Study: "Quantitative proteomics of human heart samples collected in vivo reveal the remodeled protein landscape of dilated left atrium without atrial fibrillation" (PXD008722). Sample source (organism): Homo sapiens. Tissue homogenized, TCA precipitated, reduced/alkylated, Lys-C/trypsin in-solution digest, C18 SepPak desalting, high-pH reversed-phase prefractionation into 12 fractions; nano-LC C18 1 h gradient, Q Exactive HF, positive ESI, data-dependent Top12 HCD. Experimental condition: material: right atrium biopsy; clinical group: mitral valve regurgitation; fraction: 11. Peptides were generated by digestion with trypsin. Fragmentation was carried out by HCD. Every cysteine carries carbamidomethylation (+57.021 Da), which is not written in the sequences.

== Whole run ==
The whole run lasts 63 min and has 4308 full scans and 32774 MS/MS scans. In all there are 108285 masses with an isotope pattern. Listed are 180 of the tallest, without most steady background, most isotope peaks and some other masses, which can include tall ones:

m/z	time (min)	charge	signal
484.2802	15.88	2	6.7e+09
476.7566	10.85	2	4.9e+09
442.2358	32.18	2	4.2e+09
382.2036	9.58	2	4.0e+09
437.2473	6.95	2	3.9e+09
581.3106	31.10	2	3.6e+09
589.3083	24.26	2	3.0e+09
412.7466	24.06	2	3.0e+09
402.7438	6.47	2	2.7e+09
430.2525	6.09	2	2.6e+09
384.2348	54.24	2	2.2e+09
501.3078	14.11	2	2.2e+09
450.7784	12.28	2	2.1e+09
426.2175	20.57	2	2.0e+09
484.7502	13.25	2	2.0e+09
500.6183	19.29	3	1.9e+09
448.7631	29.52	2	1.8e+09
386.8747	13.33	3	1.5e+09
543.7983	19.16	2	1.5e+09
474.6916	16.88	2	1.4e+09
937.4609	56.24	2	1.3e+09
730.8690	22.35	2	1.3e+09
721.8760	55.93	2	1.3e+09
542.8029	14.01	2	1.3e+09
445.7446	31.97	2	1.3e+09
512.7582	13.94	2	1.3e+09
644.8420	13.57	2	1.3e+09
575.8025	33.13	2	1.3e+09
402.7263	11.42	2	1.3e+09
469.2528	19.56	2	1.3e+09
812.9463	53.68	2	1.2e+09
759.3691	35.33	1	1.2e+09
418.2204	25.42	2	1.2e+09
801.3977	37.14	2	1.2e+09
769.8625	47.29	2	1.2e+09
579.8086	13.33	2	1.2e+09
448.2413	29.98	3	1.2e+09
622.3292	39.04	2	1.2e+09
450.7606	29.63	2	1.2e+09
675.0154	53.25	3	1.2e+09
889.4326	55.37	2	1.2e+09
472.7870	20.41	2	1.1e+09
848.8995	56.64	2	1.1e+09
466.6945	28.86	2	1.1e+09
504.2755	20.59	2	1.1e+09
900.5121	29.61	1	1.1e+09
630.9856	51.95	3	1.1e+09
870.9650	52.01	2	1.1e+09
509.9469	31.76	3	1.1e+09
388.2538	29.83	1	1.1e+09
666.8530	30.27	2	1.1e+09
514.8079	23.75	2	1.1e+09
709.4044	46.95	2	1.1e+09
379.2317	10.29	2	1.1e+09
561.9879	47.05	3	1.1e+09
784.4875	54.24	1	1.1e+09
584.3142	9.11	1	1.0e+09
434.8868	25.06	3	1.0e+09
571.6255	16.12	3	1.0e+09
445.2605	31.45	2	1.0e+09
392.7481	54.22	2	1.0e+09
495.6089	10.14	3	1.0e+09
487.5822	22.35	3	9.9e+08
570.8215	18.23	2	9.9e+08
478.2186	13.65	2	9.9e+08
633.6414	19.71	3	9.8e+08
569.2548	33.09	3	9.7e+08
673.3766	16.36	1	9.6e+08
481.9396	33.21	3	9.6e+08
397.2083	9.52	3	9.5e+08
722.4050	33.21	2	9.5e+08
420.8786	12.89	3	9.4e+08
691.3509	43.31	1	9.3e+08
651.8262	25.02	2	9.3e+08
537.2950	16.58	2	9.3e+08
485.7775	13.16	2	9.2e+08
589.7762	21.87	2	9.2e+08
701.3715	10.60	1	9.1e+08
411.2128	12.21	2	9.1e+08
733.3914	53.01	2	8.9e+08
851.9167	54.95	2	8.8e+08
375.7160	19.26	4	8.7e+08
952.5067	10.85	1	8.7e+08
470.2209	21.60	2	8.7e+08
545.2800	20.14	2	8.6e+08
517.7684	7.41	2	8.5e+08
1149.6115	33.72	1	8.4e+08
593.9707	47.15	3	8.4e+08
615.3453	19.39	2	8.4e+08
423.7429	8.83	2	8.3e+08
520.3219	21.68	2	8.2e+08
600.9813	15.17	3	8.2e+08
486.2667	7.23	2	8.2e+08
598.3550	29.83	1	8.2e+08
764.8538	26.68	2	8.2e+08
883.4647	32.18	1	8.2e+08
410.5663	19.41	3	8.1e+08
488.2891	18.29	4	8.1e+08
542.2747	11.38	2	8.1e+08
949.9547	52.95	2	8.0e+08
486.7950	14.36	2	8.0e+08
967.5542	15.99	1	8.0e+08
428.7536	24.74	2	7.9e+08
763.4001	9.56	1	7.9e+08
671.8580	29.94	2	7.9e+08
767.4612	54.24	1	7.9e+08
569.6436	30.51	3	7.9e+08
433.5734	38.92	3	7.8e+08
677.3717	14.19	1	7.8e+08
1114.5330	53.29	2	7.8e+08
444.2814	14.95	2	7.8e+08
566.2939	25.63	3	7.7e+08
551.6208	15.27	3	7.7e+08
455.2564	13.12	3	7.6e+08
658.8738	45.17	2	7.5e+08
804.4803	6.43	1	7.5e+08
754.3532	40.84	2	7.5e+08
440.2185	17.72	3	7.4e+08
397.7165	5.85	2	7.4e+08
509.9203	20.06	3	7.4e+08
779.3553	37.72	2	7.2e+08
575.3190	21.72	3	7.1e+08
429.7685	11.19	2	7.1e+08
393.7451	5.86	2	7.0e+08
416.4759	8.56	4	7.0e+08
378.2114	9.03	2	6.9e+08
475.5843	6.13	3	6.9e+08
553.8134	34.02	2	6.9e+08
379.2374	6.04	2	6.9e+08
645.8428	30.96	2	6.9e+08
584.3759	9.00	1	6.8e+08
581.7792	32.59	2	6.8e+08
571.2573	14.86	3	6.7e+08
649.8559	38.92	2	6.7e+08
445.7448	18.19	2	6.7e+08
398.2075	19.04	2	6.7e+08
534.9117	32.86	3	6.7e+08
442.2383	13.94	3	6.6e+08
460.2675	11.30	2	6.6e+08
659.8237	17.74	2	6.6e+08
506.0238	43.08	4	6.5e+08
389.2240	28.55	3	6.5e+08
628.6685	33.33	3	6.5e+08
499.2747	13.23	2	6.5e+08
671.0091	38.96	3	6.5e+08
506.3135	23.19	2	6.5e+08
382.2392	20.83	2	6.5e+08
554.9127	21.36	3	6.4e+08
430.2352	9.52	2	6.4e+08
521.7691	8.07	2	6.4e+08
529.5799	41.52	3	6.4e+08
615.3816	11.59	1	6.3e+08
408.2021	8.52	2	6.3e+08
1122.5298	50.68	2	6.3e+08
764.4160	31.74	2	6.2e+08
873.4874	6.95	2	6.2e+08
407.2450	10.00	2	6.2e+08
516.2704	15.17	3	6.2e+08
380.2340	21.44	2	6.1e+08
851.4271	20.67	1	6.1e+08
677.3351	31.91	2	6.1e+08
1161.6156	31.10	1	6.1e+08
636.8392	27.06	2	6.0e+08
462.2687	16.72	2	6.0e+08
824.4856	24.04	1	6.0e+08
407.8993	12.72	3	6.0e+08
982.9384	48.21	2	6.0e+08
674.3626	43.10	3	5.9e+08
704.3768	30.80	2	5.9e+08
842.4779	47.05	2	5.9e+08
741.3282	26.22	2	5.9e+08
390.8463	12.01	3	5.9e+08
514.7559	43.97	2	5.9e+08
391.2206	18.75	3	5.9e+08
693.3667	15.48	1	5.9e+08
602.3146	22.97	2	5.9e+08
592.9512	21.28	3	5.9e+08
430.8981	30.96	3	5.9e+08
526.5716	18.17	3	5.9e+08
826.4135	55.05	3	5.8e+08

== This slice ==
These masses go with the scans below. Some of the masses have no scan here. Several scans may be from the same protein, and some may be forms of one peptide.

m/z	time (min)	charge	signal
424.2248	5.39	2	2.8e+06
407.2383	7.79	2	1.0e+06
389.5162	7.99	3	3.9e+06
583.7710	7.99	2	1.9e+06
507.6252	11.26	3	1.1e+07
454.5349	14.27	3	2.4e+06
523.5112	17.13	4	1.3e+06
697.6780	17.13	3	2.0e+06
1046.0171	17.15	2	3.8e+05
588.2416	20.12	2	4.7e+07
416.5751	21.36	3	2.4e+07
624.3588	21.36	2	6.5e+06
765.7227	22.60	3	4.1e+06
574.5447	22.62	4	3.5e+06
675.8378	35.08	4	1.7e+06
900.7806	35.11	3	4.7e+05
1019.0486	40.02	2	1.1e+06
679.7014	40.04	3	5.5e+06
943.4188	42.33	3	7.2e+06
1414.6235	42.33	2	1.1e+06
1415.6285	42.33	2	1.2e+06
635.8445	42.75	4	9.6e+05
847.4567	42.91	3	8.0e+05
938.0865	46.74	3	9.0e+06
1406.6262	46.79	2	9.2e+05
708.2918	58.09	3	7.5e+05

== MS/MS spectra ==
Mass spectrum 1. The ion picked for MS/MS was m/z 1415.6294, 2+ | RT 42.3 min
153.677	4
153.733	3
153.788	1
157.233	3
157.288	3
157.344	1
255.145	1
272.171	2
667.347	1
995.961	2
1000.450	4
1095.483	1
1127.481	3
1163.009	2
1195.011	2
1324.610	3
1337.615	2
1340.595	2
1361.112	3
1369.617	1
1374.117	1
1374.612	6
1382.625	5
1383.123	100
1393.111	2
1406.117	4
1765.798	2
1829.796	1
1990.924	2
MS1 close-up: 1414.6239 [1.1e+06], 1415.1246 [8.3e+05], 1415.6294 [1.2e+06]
Peptide candidates:
1. TIPEACRGDMM(ox)CVNQNGGYLCIPR with an M+2 precursor [30%]
2. TIPEACRGDM(ox)MCVNQNGGYLCIPR with an M+2 precursor [25%]
3. TIPEACRGDMM(ox)CVNQN(deam)GGYLCIPR with an M+1 precursor [5%]
4. anything else [40%]
From: Fibulin-5 (FBLN5, Q9UBX5), if the peptide is right
Labelled peaks (best match):
  1383.123 p-CH4SO++ iso1
  1382.625 p-CH4SO++
  1000.450 b9
  1406.117 p-NH3++
  272.171 y2
  255.145 y2-NH3

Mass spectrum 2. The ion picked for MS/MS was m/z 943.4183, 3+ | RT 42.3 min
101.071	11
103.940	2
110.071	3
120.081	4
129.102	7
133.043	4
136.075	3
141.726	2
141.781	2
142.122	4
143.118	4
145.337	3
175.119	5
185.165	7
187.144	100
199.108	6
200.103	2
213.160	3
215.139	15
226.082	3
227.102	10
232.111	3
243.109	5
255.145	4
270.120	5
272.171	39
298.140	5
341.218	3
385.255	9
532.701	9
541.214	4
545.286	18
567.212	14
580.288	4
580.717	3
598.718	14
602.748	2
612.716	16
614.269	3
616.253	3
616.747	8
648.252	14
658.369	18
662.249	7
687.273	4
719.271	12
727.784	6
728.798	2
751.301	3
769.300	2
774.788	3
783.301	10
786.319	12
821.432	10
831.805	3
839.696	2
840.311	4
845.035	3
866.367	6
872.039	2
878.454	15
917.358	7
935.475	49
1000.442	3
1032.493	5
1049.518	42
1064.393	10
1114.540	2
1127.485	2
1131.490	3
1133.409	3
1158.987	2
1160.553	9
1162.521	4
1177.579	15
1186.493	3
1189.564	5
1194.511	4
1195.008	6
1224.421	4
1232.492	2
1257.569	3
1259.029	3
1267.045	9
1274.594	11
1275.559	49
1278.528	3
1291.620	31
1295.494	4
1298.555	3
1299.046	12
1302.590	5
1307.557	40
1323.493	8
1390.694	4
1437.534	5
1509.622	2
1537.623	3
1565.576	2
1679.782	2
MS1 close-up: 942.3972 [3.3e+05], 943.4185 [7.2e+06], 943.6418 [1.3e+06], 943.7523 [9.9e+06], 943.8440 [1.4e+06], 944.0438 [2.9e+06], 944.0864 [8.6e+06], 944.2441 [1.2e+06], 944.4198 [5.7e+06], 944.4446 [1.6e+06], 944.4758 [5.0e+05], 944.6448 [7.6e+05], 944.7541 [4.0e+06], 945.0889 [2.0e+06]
Peptide candidates:
1. TIPEACRGDMM(ox)CVNQNGGYLCIPR [95%]
From: Fibulin-5 (FBLN5, Q9UBX5)
Labelled peaks:
  187.144 a2
  935.475 y8
  1275.559 y22-CH4SO++
  1049.518 y9
  1307.557 y22++
  272.171 y2
  1291.620 y11
  658.369 y5
  545.286 y4
  878.454 y7
  1177.579 y10
  215.139 b2
  1299.046 y22-NH3++
  101.071 Q immonium
  1274.594 y11-NH3
  821.432 y6
  227.102 internal-PE
  385.255 y3
  1160.553 y10-NH3
  199.108 internal-PE-CO
  1195.008 y20++ iso1
  243.109 internal-NQ
  175.119 y1
  298.140 internal-PEA
  1032.493 y9-NH3
  255.145 y2-NH3
  133.043 C(cam) immonium
  1194.511 y20++
  1390.694 y12
  1259.029 y21++
  1537.623 b13
  1298.555 y22-H2O++
  1278.528 b11
  614.269 internal-PEACR
  136.075 Y immonium
  1131.490 b10
  1000.442 b9
  1158.987 y19++
  872.039 y22+++
  1509.622 a13

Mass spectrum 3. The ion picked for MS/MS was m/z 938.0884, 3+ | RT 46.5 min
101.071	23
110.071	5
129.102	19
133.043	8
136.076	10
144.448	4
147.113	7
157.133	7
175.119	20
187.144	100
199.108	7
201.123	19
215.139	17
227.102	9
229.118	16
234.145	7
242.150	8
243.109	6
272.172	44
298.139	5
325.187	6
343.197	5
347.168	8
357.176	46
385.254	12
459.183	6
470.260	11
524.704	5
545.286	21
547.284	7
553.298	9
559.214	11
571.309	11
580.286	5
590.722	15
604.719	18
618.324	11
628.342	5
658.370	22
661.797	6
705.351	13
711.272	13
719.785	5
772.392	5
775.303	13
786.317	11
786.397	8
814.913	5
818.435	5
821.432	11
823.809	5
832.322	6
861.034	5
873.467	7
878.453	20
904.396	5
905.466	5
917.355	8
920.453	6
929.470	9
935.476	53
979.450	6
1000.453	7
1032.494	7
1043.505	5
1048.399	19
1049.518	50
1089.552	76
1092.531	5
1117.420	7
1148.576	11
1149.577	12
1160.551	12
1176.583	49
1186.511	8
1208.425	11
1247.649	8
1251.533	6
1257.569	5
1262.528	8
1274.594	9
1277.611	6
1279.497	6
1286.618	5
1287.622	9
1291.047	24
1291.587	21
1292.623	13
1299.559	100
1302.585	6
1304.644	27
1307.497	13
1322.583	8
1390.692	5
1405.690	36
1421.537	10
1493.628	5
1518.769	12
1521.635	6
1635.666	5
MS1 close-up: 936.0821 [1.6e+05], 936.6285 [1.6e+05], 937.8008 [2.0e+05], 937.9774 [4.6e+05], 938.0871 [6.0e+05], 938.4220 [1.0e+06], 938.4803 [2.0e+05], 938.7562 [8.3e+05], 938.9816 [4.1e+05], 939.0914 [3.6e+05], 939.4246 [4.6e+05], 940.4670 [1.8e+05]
Compared with scan 2, the neutral mass is about 15.99 Da lighter. The peaks in common include that scan's y3, y4, y5, y6, y7, y8, y9 and y12. Moved by the same mass, divided by the ion's charge: that scan's b11 to 1262.528, b13 to 1521.635, y20++ to 1186.511, y22++ to 1299.559.
Peptide candidates:
1. TIPEACRGDMMCVNQNGGYLCIPR [99%]
From: Fibulin-5 (FBLN5, Q9UBX5)
Labelled peaks:
  1299.559 y22++
  187.144 a2
  935.476 y8
  1049.518 y9
  272.172 y2
  1291.047 y22-NH3++
  101.071 Q immonium
  658.370 y5
  545.286 y4
  878.453 y7
  175.119 y1
  215.139 b2
  1160.551 y10-NH3
  385.254 y3
  821.432 y6
  136.076 Y immonium
  1274.594 y11-NH3
  1186.511 y20++
  1262.528 b11
  133.043 C(cam) immonium
  1032.494 y9-NH3
  1000.453 b9
  1521.635 b13
  1390.692 y12
  298.139 internal-PEA
  1493.628 a13
  1635.666 b14

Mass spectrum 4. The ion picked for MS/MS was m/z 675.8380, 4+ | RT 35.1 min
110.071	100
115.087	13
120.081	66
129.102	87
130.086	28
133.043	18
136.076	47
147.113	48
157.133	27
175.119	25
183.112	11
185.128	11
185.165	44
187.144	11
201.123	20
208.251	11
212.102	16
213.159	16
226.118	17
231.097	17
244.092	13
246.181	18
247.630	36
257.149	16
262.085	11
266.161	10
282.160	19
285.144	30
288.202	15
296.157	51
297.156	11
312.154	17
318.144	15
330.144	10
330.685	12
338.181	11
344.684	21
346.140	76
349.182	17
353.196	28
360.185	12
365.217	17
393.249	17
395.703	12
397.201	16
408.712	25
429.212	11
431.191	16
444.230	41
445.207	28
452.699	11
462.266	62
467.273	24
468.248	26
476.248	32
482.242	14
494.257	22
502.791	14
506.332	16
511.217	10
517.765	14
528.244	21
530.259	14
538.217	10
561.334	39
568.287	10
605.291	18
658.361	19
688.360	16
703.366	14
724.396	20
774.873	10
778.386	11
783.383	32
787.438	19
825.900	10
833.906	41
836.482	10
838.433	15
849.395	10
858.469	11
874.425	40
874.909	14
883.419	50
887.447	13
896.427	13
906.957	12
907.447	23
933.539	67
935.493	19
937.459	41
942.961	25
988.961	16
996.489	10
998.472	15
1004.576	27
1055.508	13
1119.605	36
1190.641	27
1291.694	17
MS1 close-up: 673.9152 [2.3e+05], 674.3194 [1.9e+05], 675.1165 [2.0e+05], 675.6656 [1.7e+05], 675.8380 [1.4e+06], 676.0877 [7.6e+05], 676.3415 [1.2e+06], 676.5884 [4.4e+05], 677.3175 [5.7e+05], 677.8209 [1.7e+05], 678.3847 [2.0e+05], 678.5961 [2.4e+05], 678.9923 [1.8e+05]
Peptide candidates:
1. HKMPPPQAFTCNTADAPSKDIFVK [99%]
From: Mitochondrial Rho GTPase 1 (RHOT1, Q8IXI2)
Labelled peaks:
  110.071 H immonium
  129.102 y1-H2O
  933.539 y8
  120.081 F immonium
  296.157 b5++
  147.113 y1
  444.230 b8++
  833.906 y15++
  247.630 b4++
  1119.605 y10
  476.248 b4-H2O
  783.383 y14++
  130.086 y1-NH3
  1004.576 y9
  1190.641 y11
  942.961 y17++
  408.712 b7++
  467.273 y8++
  907.447 y16++
  494.257 b4
  344.684 b6++
  246.181 y2
  133.043 C(cam) immonium
  605.291 y16+++
  393.249 y3
  226.118 internal-PQ
  1291.694 y12
  506.332 y4
  688.360 b6
  397.201 b3
  998.472 y18-NH3++
  502.791 y9++
  517.765 b9++
  703.366 y13++
  1055.508 y19++
  887.447 b8
  262.085 internal-TC
  297.156 internal-PQA
  266.161 b2
  568.287 b10++
  836.482 y7
  774.873 y14-NH3++

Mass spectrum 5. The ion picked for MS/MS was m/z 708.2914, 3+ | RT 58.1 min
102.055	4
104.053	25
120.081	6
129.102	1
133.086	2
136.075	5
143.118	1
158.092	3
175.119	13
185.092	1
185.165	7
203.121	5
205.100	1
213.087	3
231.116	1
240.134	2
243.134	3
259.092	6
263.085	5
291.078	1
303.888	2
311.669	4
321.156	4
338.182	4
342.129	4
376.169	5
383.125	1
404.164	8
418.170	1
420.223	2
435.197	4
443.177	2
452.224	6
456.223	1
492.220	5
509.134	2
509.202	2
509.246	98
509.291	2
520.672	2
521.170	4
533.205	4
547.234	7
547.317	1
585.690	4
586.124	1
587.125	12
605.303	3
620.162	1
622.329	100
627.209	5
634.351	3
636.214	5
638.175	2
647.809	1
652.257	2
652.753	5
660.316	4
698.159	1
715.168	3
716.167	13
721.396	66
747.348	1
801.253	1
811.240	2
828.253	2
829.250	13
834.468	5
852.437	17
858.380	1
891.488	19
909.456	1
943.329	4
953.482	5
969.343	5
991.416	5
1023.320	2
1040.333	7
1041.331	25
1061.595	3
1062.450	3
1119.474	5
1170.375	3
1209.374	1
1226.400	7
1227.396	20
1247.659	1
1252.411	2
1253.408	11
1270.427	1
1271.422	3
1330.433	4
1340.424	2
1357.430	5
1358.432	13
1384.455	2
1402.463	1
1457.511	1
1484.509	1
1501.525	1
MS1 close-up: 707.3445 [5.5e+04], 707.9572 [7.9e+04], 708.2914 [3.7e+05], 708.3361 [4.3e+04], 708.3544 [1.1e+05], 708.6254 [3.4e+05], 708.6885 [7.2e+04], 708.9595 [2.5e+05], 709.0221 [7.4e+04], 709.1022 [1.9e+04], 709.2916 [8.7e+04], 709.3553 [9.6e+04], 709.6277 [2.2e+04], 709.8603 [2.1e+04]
Peptide candidates: no reliable match

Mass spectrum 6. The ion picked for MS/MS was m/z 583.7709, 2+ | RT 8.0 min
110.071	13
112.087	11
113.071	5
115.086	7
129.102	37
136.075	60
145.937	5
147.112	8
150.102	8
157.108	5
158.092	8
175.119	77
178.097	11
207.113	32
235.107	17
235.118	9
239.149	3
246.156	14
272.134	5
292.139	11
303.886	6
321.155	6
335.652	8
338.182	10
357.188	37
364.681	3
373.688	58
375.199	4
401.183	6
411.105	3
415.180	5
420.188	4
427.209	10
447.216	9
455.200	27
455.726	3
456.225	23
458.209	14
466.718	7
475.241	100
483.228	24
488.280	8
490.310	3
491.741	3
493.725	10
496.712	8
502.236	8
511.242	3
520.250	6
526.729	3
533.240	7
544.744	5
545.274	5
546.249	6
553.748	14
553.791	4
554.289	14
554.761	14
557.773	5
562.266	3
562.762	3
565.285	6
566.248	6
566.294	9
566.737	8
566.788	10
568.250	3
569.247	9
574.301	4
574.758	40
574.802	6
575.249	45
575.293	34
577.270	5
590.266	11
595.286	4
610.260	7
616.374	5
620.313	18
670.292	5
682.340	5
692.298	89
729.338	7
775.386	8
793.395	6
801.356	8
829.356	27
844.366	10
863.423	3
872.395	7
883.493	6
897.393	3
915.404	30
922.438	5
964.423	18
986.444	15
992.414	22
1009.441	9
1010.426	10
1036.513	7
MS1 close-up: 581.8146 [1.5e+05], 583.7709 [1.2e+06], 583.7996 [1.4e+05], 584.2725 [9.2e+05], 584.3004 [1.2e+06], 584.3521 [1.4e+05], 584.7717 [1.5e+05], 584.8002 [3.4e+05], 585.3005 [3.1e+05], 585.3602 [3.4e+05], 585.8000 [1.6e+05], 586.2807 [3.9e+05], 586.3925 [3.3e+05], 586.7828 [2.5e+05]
Peptide candidates:
1. YAADRN(deam)HYR [99%]
From: Y-box-binding protein 1 (YBX1, P67809)
Labelled peaks:
  475.241 y3
  692.298 b6
  175.119 y1
  136.075 Y immonium
  373.688 y5++
  575.249 p-NH3++
  574.758 p-H2O++
  207.113 a2
  915.404 y7-NH3
  829.356 b7
  992.414 b8
  964.423 a8
  235.107 b2
  986.444 y8-NH3
  458.209 y3-NH3
  110.071 H immonium
  112.087 R-NH3 immonium
  590.266 y4
  844.366 y6-NH3
  493.725 y8-NH3++
  338.182 y2
  158.092 y1-NH3
  496.712 b8++
  801.356 a7
  502.236 y8++
  729.338 y5-NH3
  466.718 y7++
  321.155 y2-NH3
  415.180 b7++
  157.108 y1-H2O
  577.270 b5
  272.134 internal-DR

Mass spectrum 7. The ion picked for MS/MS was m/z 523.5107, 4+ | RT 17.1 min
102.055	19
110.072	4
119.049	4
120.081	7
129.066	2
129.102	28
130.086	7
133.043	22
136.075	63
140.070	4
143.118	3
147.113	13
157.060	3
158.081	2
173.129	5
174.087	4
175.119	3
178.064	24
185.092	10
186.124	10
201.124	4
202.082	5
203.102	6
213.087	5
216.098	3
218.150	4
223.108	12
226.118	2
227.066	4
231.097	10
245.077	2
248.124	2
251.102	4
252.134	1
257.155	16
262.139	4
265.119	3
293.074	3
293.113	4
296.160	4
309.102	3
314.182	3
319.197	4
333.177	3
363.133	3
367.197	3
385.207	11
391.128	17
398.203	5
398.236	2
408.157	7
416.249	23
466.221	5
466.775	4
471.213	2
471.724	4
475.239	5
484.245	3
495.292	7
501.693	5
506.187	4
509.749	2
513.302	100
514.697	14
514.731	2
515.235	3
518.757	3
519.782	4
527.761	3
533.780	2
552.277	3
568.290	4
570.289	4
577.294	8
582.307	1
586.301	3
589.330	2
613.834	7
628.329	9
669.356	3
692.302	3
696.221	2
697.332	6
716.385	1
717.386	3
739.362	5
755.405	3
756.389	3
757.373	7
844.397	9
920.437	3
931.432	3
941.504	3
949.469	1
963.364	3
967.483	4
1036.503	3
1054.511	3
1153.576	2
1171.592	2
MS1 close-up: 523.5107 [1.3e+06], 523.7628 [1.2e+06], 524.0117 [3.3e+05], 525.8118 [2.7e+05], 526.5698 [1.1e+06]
Peptide candidates:
1. ETGKPKGDATVSYEDPPTAK [98%]
From: RNA-binding protein EWS (EWSR1, Q01844)
Labelled peaks:
  513.302 y5
  136.075 Y immonium
  129.102 y1-H2O
  416.249 y4
  102.055 a1
  257.155 y5++
  147.113 y1
  223.108 internal-SY-CO
  186.124 internal-GK
  231.097 b2
  628.329 y6
  577.294 b12-H2O++
  757.373 y7
  130.086 y1-NH3
  495.292 y5-H2O
  203.102 a2
  697.332 y13++
  398.203 b4-H2O
  739.362 y7-H2O
  213.087 b2-H2O
  218.150 y2
  227.066 internal-ED-H2O
  570.289 internal-PKGDAT
  201.124 y2-NH3
  251.102 internal-SY
  293.113 internal-YE
  319.197 y3
  967.483 b10-H2O
  296.160 internal-PPT
  265.119 internal-YE-CO
  484.245 b10-H2O++
  586.301 b12++
  367.197 internal-PPTA
  920.437 y8
  1153.576 b12-H2O
  533.780 b11-H2O++
  245.077 internal-ED
  1171.592 b12
  398.236 y4-H2O

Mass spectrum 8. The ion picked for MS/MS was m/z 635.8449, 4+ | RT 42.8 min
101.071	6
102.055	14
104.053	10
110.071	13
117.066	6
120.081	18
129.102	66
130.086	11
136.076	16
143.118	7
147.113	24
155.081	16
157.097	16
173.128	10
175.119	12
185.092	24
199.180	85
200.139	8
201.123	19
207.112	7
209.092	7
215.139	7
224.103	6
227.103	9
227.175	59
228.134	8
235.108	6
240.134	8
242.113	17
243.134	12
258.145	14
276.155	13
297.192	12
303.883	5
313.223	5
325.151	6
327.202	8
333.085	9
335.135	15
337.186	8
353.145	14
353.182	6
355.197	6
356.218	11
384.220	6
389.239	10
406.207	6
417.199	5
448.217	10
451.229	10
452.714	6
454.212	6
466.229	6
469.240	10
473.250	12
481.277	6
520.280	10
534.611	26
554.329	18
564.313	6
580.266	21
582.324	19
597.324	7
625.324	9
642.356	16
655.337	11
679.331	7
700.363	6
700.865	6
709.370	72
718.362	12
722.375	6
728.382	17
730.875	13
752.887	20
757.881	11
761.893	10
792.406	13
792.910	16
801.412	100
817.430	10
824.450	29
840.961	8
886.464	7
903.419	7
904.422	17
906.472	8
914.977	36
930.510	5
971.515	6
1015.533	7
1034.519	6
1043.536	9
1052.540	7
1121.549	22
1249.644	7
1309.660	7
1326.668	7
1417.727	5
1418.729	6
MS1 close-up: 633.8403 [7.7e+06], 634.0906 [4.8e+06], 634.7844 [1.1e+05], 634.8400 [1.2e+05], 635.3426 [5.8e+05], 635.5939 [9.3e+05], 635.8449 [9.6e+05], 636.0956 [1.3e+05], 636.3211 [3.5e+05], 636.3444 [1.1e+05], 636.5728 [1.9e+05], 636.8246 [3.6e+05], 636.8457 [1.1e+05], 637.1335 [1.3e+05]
Peptide candidates:
1. LLEPGSLGGIPSPAKSEEQKMIEK with an M+2 precursor [99%]
From: Mitochondrial import inner membrane translocase subunit Tim22 (TIMM22, Q9Y584)
Labelled peaks:
  801.412 y14++
  199.180 a2
  709.370 y12++
  129.102 y1-H2O
  227.175 b2
  914.977 y17++
  824.450 b9
  534.611 y14+++
  147.113 y1
  185.092 internal-PS
  1121.549 y9
  752.887 y13++
  201.123 internal-SL
  242.113 internal-PGS
  728.382 y21+++
  157.097 internal-PS-CO
  155.081 internal-PG
  792.910 y14-H2O++ iso1
  258.145 y2-H2O
  102.055 E immonium
  276.155 y2
  792.406 y14-H2O++
  297.192 internal-PAK
  243.134 internal-LE
  473.250 y12+++
  130.086 y1-NH3
  356.218 b3
  520.280 y4
  104.053 M immonium
  389.239 y3
  469.240 internal-PGSLGG
  173.128 internal-SL-CO
  625.324 y10++
  227.103 internal-EP
  1043.536 y20++
  200.139 internal-AK
  228.134 internal-LGG
  209.092 internal-EP-H2O
  1249.644 y10
  215.139 internal-LE-CO
  886.464 y16++
  597.324 b6
  1418.729 y12 iso1
  971.515 y18++
  1034.519 y8
  355.197 internal-PGSL
  224.103 internal-PGS-H2O
  481.277 internal-PSPAK
  384.220 internal-SPAK
  353.182 internal-PSPA
  700.865 y12-H2O++ iso1
  101.071 Q immonium
  700.363 y12-H2O++
  1417.727 y12

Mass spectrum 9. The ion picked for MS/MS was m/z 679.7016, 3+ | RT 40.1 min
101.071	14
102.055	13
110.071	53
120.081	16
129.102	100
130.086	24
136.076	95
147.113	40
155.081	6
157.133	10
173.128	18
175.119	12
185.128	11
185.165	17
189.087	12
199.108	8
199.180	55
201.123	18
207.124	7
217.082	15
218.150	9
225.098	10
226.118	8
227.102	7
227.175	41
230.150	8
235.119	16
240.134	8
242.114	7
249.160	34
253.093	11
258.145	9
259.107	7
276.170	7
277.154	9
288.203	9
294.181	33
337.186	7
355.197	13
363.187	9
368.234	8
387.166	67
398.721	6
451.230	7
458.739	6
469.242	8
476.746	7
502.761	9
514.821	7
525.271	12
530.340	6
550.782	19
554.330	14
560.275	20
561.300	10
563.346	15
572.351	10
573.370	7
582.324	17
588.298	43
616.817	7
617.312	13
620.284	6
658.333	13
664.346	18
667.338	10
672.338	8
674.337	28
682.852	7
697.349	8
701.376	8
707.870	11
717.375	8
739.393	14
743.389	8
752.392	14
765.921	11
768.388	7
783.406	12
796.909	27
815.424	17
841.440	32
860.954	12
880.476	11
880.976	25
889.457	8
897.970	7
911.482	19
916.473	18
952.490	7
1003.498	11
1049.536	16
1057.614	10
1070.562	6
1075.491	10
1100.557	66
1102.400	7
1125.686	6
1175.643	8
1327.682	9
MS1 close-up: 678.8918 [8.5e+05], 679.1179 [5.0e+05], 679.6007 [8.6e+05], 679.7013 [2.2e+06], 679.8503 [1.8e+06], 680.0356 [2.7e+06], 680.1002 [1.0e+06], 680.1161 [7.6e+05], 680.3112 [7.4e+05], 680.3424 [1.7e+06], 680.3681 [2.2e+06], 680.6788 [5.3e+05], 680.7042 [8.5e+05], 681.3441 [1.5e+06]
Peptide candidates:
1. LLEPGSLGGIPSPAKSEEQK [90%]
From: Mitochondrial import inner membrane translocase subunit Tim22 (TIMM22, Q9Y584)
Labelled peaks:
  129.102 y1-H2O
  1100.557 y10
  199.180 a2
  227.175 b2
  147.113 y1
  841.440 y17++
  130.086 y1-NH3
  550.782 y10++
  664.346 y13++
  916.473 y8
  101.071 Q immonium
  102.055 E immonium
  355.197 internal-PGSL
  1003.498 y9
  561.300 y17+++
  1327.682 y13
  258.145 y2-NH3
  469.242 internal-PGSLGG
  242.114 internal-PGS
  620.284 y5
  458.739 y8++

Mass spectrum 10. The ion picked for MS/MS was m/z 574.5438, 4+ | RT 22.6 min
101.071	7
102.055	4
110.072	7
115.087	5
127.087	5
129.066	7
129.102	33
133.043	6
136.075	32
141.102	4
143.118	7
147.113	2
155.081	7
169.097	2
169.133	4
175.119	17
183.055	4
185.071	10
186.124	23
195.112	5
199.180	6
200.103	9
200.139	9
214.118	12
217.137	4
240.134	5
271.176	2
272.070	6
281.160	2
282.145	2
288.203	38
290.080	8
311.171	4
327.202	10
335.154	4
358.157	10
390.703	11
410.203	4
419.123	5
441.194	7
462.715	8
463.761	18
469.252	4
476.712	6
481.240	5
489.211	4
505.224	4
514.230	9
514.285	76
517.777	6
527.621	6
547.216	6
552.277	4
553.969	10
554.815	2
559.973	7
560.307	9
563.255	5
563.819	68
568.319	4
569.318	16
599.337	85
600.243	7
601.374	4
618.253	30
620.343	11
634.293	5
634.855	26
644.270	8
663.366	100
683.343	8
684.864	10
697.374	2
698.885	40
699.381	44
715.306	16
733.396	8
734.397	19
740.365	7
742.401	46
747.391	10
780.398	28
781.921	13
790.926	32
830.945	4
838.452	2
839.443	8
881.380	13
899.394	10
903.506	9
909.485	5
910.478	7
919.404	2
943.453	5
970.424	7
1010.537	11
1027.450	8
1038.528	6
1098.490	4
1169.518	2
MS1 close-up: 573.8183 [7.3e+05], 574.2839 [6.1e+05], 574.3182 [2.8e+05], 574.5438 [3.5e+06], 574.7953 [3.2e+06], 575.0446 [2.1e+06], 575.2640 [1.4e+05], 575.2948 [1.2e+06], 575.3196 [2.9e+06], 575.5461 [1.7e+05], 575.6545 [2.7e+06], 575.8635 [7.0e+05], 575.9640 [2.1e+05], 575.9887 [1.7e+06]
Peptide candidates:
1. AKECEPPSAGAAVTARPGQEIR [98%]
From: Endoplasmic reticulum junction formation protein lunapark (LNPK, Q9C0E8)
Labelled peaks:
  663.366 y13++
  599.337 y11++
  514.285 y9++
  563.819 y10++
  742.401 y15++
  699.381 y6
  698.885 y14++
  288.203 y2
  790.926 y16++
  618.253 b5
  634.855 y12++
  463.761 y8++
  175.119 y1
  715.306 b6
  881.380 b8-H2O
  781.921 y16-H2O++
  1010.537 y9-NH3
  358.157 b6++
  899.394 b8
  560.307 y17+++ iso1
  200.139 b2
  200.103 internal-AGA
  514.230 b10++
  1027.450 b10
  733.396 y15-H2O++
  290.080 internal-EC
  101.071 Q immonium
  129.066 internal-AG
  600.243 b5-H2O
  559.973 y17+++
  441.194 b8-H2O++
  970.424 b9
  155.081 internal-PG
  527.621 y16+++
  476.712 b9-H2O++
  272.070 internal-EC-H2O
  133.043 C(cam) immonium
  547.216 internal-KECE
  481.240 internal-PPSAGA
  195.112 internal-PP
  419.123 internal-ECE
  909.485 y8-NH3
  127.087 internal-PG-CO
  830.945 y17-NH3++
  410.203 internal-PPSAG
  505.224 b10-H2O++
  311.171 b3-H2O
  489.211 b4
  102.055 E immonium
  1098.490 b11
  282.145 internal-PPS
  1169.518 b12
  838.452 y7-NH3
  554.815 y10-H2O++
  271.176 y2-NH3

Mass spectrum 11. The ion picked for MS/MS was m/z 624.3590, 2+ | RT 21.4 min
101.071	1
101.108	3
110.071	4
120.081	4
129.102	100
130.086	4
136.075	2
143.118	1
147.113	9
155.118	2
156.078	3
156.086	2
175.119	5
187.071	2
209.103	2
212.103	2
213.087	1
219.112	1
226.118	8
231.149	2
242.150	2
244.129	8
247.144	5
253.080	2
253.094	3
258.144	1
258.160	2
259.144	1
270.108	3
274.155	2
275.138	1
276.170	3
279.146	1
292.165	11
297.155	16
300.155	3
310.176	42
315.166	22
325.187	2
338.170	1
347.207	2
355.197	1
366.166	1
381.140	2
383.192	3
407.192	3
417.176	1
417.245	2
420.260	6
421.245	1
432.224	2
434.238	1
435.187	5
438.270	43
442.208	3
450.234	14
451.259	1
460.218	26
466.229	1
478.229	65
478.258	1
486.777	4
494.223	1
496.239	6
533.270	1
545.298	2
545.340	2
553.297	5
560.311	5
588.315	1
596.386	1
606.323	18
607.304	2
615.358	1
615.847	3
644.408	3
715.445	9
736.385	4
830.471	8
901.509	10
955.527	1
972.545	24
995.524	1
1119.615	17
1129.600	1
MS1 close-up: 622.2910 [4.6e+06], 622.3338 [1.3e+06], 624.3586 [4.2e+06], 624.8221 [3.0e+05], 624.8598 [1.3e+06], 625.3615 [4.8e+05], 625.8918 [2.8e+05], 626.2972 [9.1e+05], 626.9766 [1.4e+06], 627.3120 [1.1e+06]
Peptide candidates:
1. KFAADAVKLER [99%]
From: Transaldolase (TALDO1, P37837)
Labelled peaks:
  972.545 y9
  1119.615 y10
  901.509 y8
  715.445 y6
  830.471 y7
  175.119 y1
  560.311 y10++
  120.081 F immonium
  486.777 y9++
  615.847 p-NH3++
  276.170 b2
  644.408 y5
  101.108 a1
  545.340 y4
  258.160 b2-H2O
  417.245 y3
  347.207 b3
  533.270 b5
  259.144 b2-NH3
  451.259 y8++
  615.358 p-H2O++
  478.258 y9-NH3++
  955.527 y9-NH3

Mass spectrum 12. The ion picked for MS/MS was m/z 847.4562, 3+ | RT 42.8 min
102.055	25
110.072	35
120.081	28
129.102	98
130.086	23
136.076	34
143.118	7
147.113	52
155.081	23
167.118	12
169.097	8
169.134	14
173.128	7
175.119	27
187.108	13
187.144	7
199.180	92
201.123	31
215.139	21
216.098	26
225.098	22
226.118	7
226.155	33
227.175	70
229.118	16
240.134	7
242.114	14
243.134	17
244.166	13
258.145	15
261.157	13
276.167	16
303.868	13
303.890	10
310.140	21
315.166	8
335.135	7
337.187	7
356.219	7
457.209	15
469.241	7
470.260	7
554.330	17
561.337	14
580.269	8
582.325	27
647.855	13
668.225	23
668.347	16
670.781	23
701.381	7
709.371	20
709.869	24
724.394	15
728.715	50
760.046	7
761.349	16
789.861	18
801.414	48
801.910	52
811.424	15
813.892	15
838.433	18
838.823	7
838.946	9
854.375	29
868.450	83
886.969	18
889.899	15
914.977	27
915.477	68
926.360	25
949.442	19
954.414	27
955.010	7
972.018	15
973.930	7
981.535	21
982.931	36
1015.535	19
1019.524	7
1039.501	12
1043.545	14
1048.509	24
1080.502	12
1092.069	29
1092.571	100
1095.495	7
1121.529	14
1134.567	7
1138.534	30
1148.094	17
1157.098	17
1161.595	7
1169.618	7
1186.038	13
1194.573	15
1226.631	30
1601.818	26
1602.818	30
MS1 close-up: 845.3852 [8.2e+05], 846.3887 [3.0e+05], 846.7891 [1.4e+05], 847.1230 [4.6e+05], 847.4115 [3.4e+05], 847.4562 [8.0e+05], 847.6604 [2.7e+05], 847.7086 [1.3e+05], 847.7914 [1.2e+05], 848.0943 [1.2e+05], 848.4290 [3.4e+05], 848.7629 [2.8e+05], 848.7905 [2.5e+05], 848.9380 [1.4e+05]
Peptide candidates:
1. LLEPGSLGGIPSPAKSEEQKMIEK with an M+2 precursor [90%]
From: Mitochondrial import inner membrane translocase subunit Tim22 (TIMM22, Q9Y584)
Labelled peaks:
  1092.571 y21++ iso1
  129.102 y1-H2O
  199.180 a2
  227.175 b2
  915.477 y17++ iso1
  801.910 y14++ iso1
  147.113 y1
  801.414 y14++
  1602.818 y14 iso1
  1092.069 y21++
  914.977 y17++
  1601.818 y14
  102.055 E immonium
  709.869 y12++ iso1
  130.086 y1-NH3
  709.371 y12++
  258.145 y2-H2O
  242.114 internal-PGS
  1043.545 y20++
  315.166 internal-GSLG
  356.219 b3
  469.241 internal-PGSLGG

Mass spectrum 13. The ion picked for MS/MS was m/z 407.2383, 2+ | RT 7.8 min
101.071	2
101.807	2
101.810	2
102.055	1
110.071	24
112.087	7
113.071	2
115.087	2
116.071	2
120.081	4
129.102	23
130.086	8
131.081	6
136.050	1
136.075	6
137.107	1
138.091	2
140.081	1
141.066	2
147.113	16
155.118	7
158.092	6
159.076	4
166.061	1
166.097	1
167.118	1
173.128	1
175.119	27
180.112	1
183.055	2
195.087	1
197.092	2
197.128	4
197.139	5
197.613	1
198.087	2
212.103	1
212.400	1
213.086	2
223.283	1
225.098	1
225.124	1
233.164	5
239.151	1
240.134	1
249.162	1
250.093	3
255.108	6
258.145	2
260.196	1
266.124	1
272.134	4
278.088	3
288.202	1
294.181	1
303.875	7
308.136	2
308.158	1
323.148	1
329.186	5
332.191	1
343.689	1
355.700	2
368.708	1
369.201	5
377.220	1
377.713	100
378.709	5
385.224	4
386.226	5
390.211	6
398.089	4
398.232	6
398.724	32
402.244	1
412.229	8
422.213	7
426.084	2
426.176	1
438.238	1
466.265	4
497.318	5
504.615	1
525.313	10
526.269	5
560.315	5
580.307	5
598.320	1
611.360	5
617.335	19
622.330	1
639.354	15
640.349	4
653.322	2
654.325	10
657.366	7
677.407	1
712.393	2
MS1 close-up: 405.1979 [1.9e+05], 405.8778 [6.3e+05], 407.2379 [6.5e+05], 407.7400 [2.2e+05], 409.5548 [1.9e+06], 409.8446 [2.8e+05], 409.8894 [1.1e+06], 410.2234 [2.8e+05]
Peptide candidates: unknown

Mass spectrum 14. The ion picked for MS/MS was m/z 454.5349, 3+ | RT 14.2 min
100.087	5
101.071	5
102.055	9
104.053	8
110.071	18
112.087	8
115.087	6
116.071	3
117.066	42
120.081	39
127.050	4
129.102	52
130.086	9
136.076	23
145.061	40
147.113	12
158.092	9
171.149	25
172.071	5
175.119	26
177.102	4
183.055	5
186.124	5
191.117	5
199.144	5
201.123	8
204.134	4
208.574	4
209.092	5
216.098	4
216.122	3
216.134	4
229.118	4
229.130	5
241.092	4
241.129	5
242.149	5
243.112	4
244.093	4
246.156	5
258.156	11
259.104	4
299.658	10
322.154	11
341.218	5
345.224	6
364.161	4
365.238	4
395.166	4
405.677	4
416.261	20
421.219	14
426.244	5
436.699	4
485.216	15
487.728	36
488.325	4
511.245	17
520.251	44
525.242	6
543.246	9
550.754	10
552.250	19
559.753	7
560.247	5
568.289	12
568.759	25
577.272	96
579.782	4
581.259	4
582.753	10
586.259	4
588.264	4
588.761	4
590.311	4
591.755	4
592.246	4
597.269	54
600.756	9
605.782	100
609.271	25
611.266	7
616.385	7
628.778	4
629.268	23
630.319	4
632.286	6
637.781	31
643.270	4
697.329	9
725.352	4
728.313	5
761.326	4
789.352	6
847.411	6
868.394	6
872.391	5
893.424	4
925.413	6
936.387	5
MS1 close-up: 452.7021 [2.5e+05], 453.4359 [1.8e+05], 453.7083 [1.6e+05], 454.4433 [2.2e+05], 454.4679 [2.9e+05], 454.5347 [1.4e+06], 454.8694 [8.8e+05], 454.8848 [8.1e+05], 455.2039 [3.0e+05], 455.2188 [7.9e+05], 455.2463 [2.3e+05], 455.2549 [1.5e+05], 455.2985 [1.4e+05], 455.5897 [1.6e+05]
Peptide candidates:
1. SGNEGREFYM(ox)R [99%]
From: Fibulin-5 (FBLN5, Q9UBX5)
Labelled peaks:
  605.782 y10-CH4SO++
  577.272 y9-CH4SO++
  520.251 y8-CH4SO++
  117.066 a2
  145.061 b2
  120.081 F immonium
  487.728 y7++
  637.781 y10++
  175.119 y1
  609.271 y9++
  629.268 y10-NH3++
  136.076 Y immonium
  552.250 y8++
  485.216 y3
  421.219 y3-CH4SO
  568.289 y4-CH4SO
  258.156 y2-CH4SO
  322.154 y2
  600.756 y9-NH3++
  697.329 y5-CH4SO
  543.246 y8-H2O++
  102.055 E immonium
  158.092 y1-NH3
  112.087 R-NH3 immonium
  104.053 M immonium
  632.286 y4
  127.050 b2-H2O
  241.092 b3-H2O
  761.326 y5
  259.104 b3
  243.112 y3++
  628.778 y10-H2O++

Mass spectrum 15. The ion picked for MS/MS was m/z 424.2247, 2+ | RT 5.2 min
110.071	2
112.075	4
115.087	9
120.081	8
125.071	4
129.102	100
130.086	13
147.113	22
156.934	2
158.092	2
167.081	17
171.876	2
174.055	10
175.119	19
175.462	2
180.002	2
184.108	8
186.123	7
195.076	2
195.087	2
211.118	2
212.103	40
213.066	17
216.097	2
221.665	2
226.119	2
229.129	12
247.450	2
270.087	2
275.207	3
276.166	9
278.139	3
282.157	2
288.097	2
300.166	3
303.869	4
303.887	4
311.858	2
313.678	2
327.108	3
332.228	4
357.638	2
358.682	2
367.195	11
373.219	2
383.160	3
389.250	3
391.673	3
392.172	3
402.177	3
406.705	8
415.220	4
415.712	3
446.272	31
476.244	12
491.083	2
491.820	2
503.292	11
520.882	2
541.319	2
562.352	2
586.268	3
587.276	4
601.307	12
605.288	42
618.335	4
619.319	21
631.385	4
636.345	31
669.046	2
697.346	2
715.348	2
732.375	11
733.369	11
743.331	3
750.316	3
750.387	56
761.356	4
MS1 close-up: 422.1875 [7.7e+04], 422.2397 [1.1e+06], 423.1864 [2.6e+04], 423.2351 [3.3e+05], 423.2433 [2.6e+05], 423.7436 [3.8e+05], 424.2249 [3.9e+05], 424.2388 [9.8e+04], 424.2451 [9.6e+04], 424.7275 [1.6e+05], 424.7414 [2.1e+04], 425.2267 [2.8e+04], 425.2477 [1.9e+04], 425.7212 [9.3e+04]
Peptide candidates:
1. PNW(kyn)GGGKK [90%]
From: Cysteine and glycine-rich protein 1 (CSRP1, P21291)
Labelled peaks:
  129.102 y1-H2O
  750.387 y7
  212.103 b2
  636.345 y6
  446.272 y5
  147.113 y1
  619.319 y6-NH3
  130.086 y1-NH3
  733.369 y7-NH3
  184.108 a2
  415.220 p-H2O++
  332.228 y3
  415.712 p-NH3++
  275.207 y2
  389.250 y4
  300.166 internal-GGGK
  402.177 b3
  195.076 b2-NH3

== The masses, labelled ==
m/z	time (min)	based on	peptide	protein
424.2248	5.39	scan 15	PNW(kyn)GGGKK	CSRP1
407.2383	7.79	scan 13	no label	-
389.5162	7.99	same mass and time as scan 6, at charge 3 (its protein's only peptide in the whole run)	YAADRN(deam)HYR	YBX1 (rests on one peptide)
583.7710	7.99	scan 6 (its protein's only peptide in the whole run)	YAADRN(deam)HYR	YBX1 (rests on one peptide)
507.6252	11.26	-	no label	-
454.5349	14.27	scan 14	SGNEGREFYM(ox)R	FBLN5
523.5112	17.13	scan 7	ETGKPKGDATVSYEDPPTAK	EWSR1
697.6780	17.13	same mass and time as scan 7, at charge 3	ETGKPKGDATVSYEDPPTAK	EWSR1
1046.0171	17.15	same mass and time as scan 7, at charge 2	ETGKPKGDATVSYEDPPTAK	EWSR1
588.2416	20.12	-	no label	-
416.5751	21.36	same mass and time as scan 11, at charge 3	KFAADAVKLER	TALDO1
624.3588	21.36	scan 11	KFAADAVKLER	TALDO1
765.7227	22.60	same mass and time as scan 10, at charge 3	AKECEPPSAGAAVTARPGQEIR	LNPK
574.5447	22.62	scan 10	AKECEPPSAGAAVTARPGQEIR	LNPK
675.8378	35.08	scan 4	HKMPPPQAFTCNTADAPSKDIFVK	RHOT1
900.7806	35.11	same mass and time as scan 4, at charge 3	HKMPPPQAFTCNTADAPSKDIFVK	RHOT1
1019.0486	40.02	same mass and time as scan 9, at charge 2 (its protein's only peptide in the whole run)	LLEPGSLGGIPSPAKSEEQK	TIMM22 (rests on one peptide)
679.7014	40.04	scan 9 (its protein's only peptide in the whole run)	LLEPGSLGGIPSPAKSEEQK	TIMM22 (rests on one peptide)
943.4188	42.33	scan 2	TIPEACRGDMM(ox)CVNQNGGYLCIPR	FBLN5
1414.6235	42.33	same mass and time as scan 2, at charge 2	TIPEACRGDMM(ox)CVNQNGGYLCIPR	FBLN5
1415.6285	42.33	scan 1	TIPEACRGDMM(ox)CVNQNGGYLCIPR with an M+2 precursor (only a guess)	FBLN5, if the peptide is right
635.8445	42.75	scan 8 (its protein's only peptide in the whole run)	LLEPGSLGGIPSPAKSEEQKMIEK with an M+2 precursor	TIMM22 (rests on one peptide)
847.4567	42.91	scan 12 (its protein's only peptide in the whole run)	LLEPGSLGGIPSPAKSEEQKMIEK with an M+2 precursor	TIMM22 (rests on one peptide)
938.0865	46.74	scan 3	TIPEACRGDMMCVNQNGGYLCIPR	FBLN5
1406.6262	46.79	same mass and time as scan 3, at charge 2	TIPEACRGDMMCVNQNGGYLCIPR	FBLN5
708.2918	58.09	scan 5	no label	-

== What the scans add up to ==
- Scans 2, 3 and 14: 2 peptides of Fibulin-5 (FBLN5, Q9UBX5). These scans cover residues 48-71 and 385-395 of its 448 residues. Scan 1 may belong here too.
- Scans 8, 9 and 12: 2 peptides of Mitochondrial import inner membrane translocase subunit Tim22 (TIMM22, Q9Y584). These scans cover residues 41-64 of its 194 residues.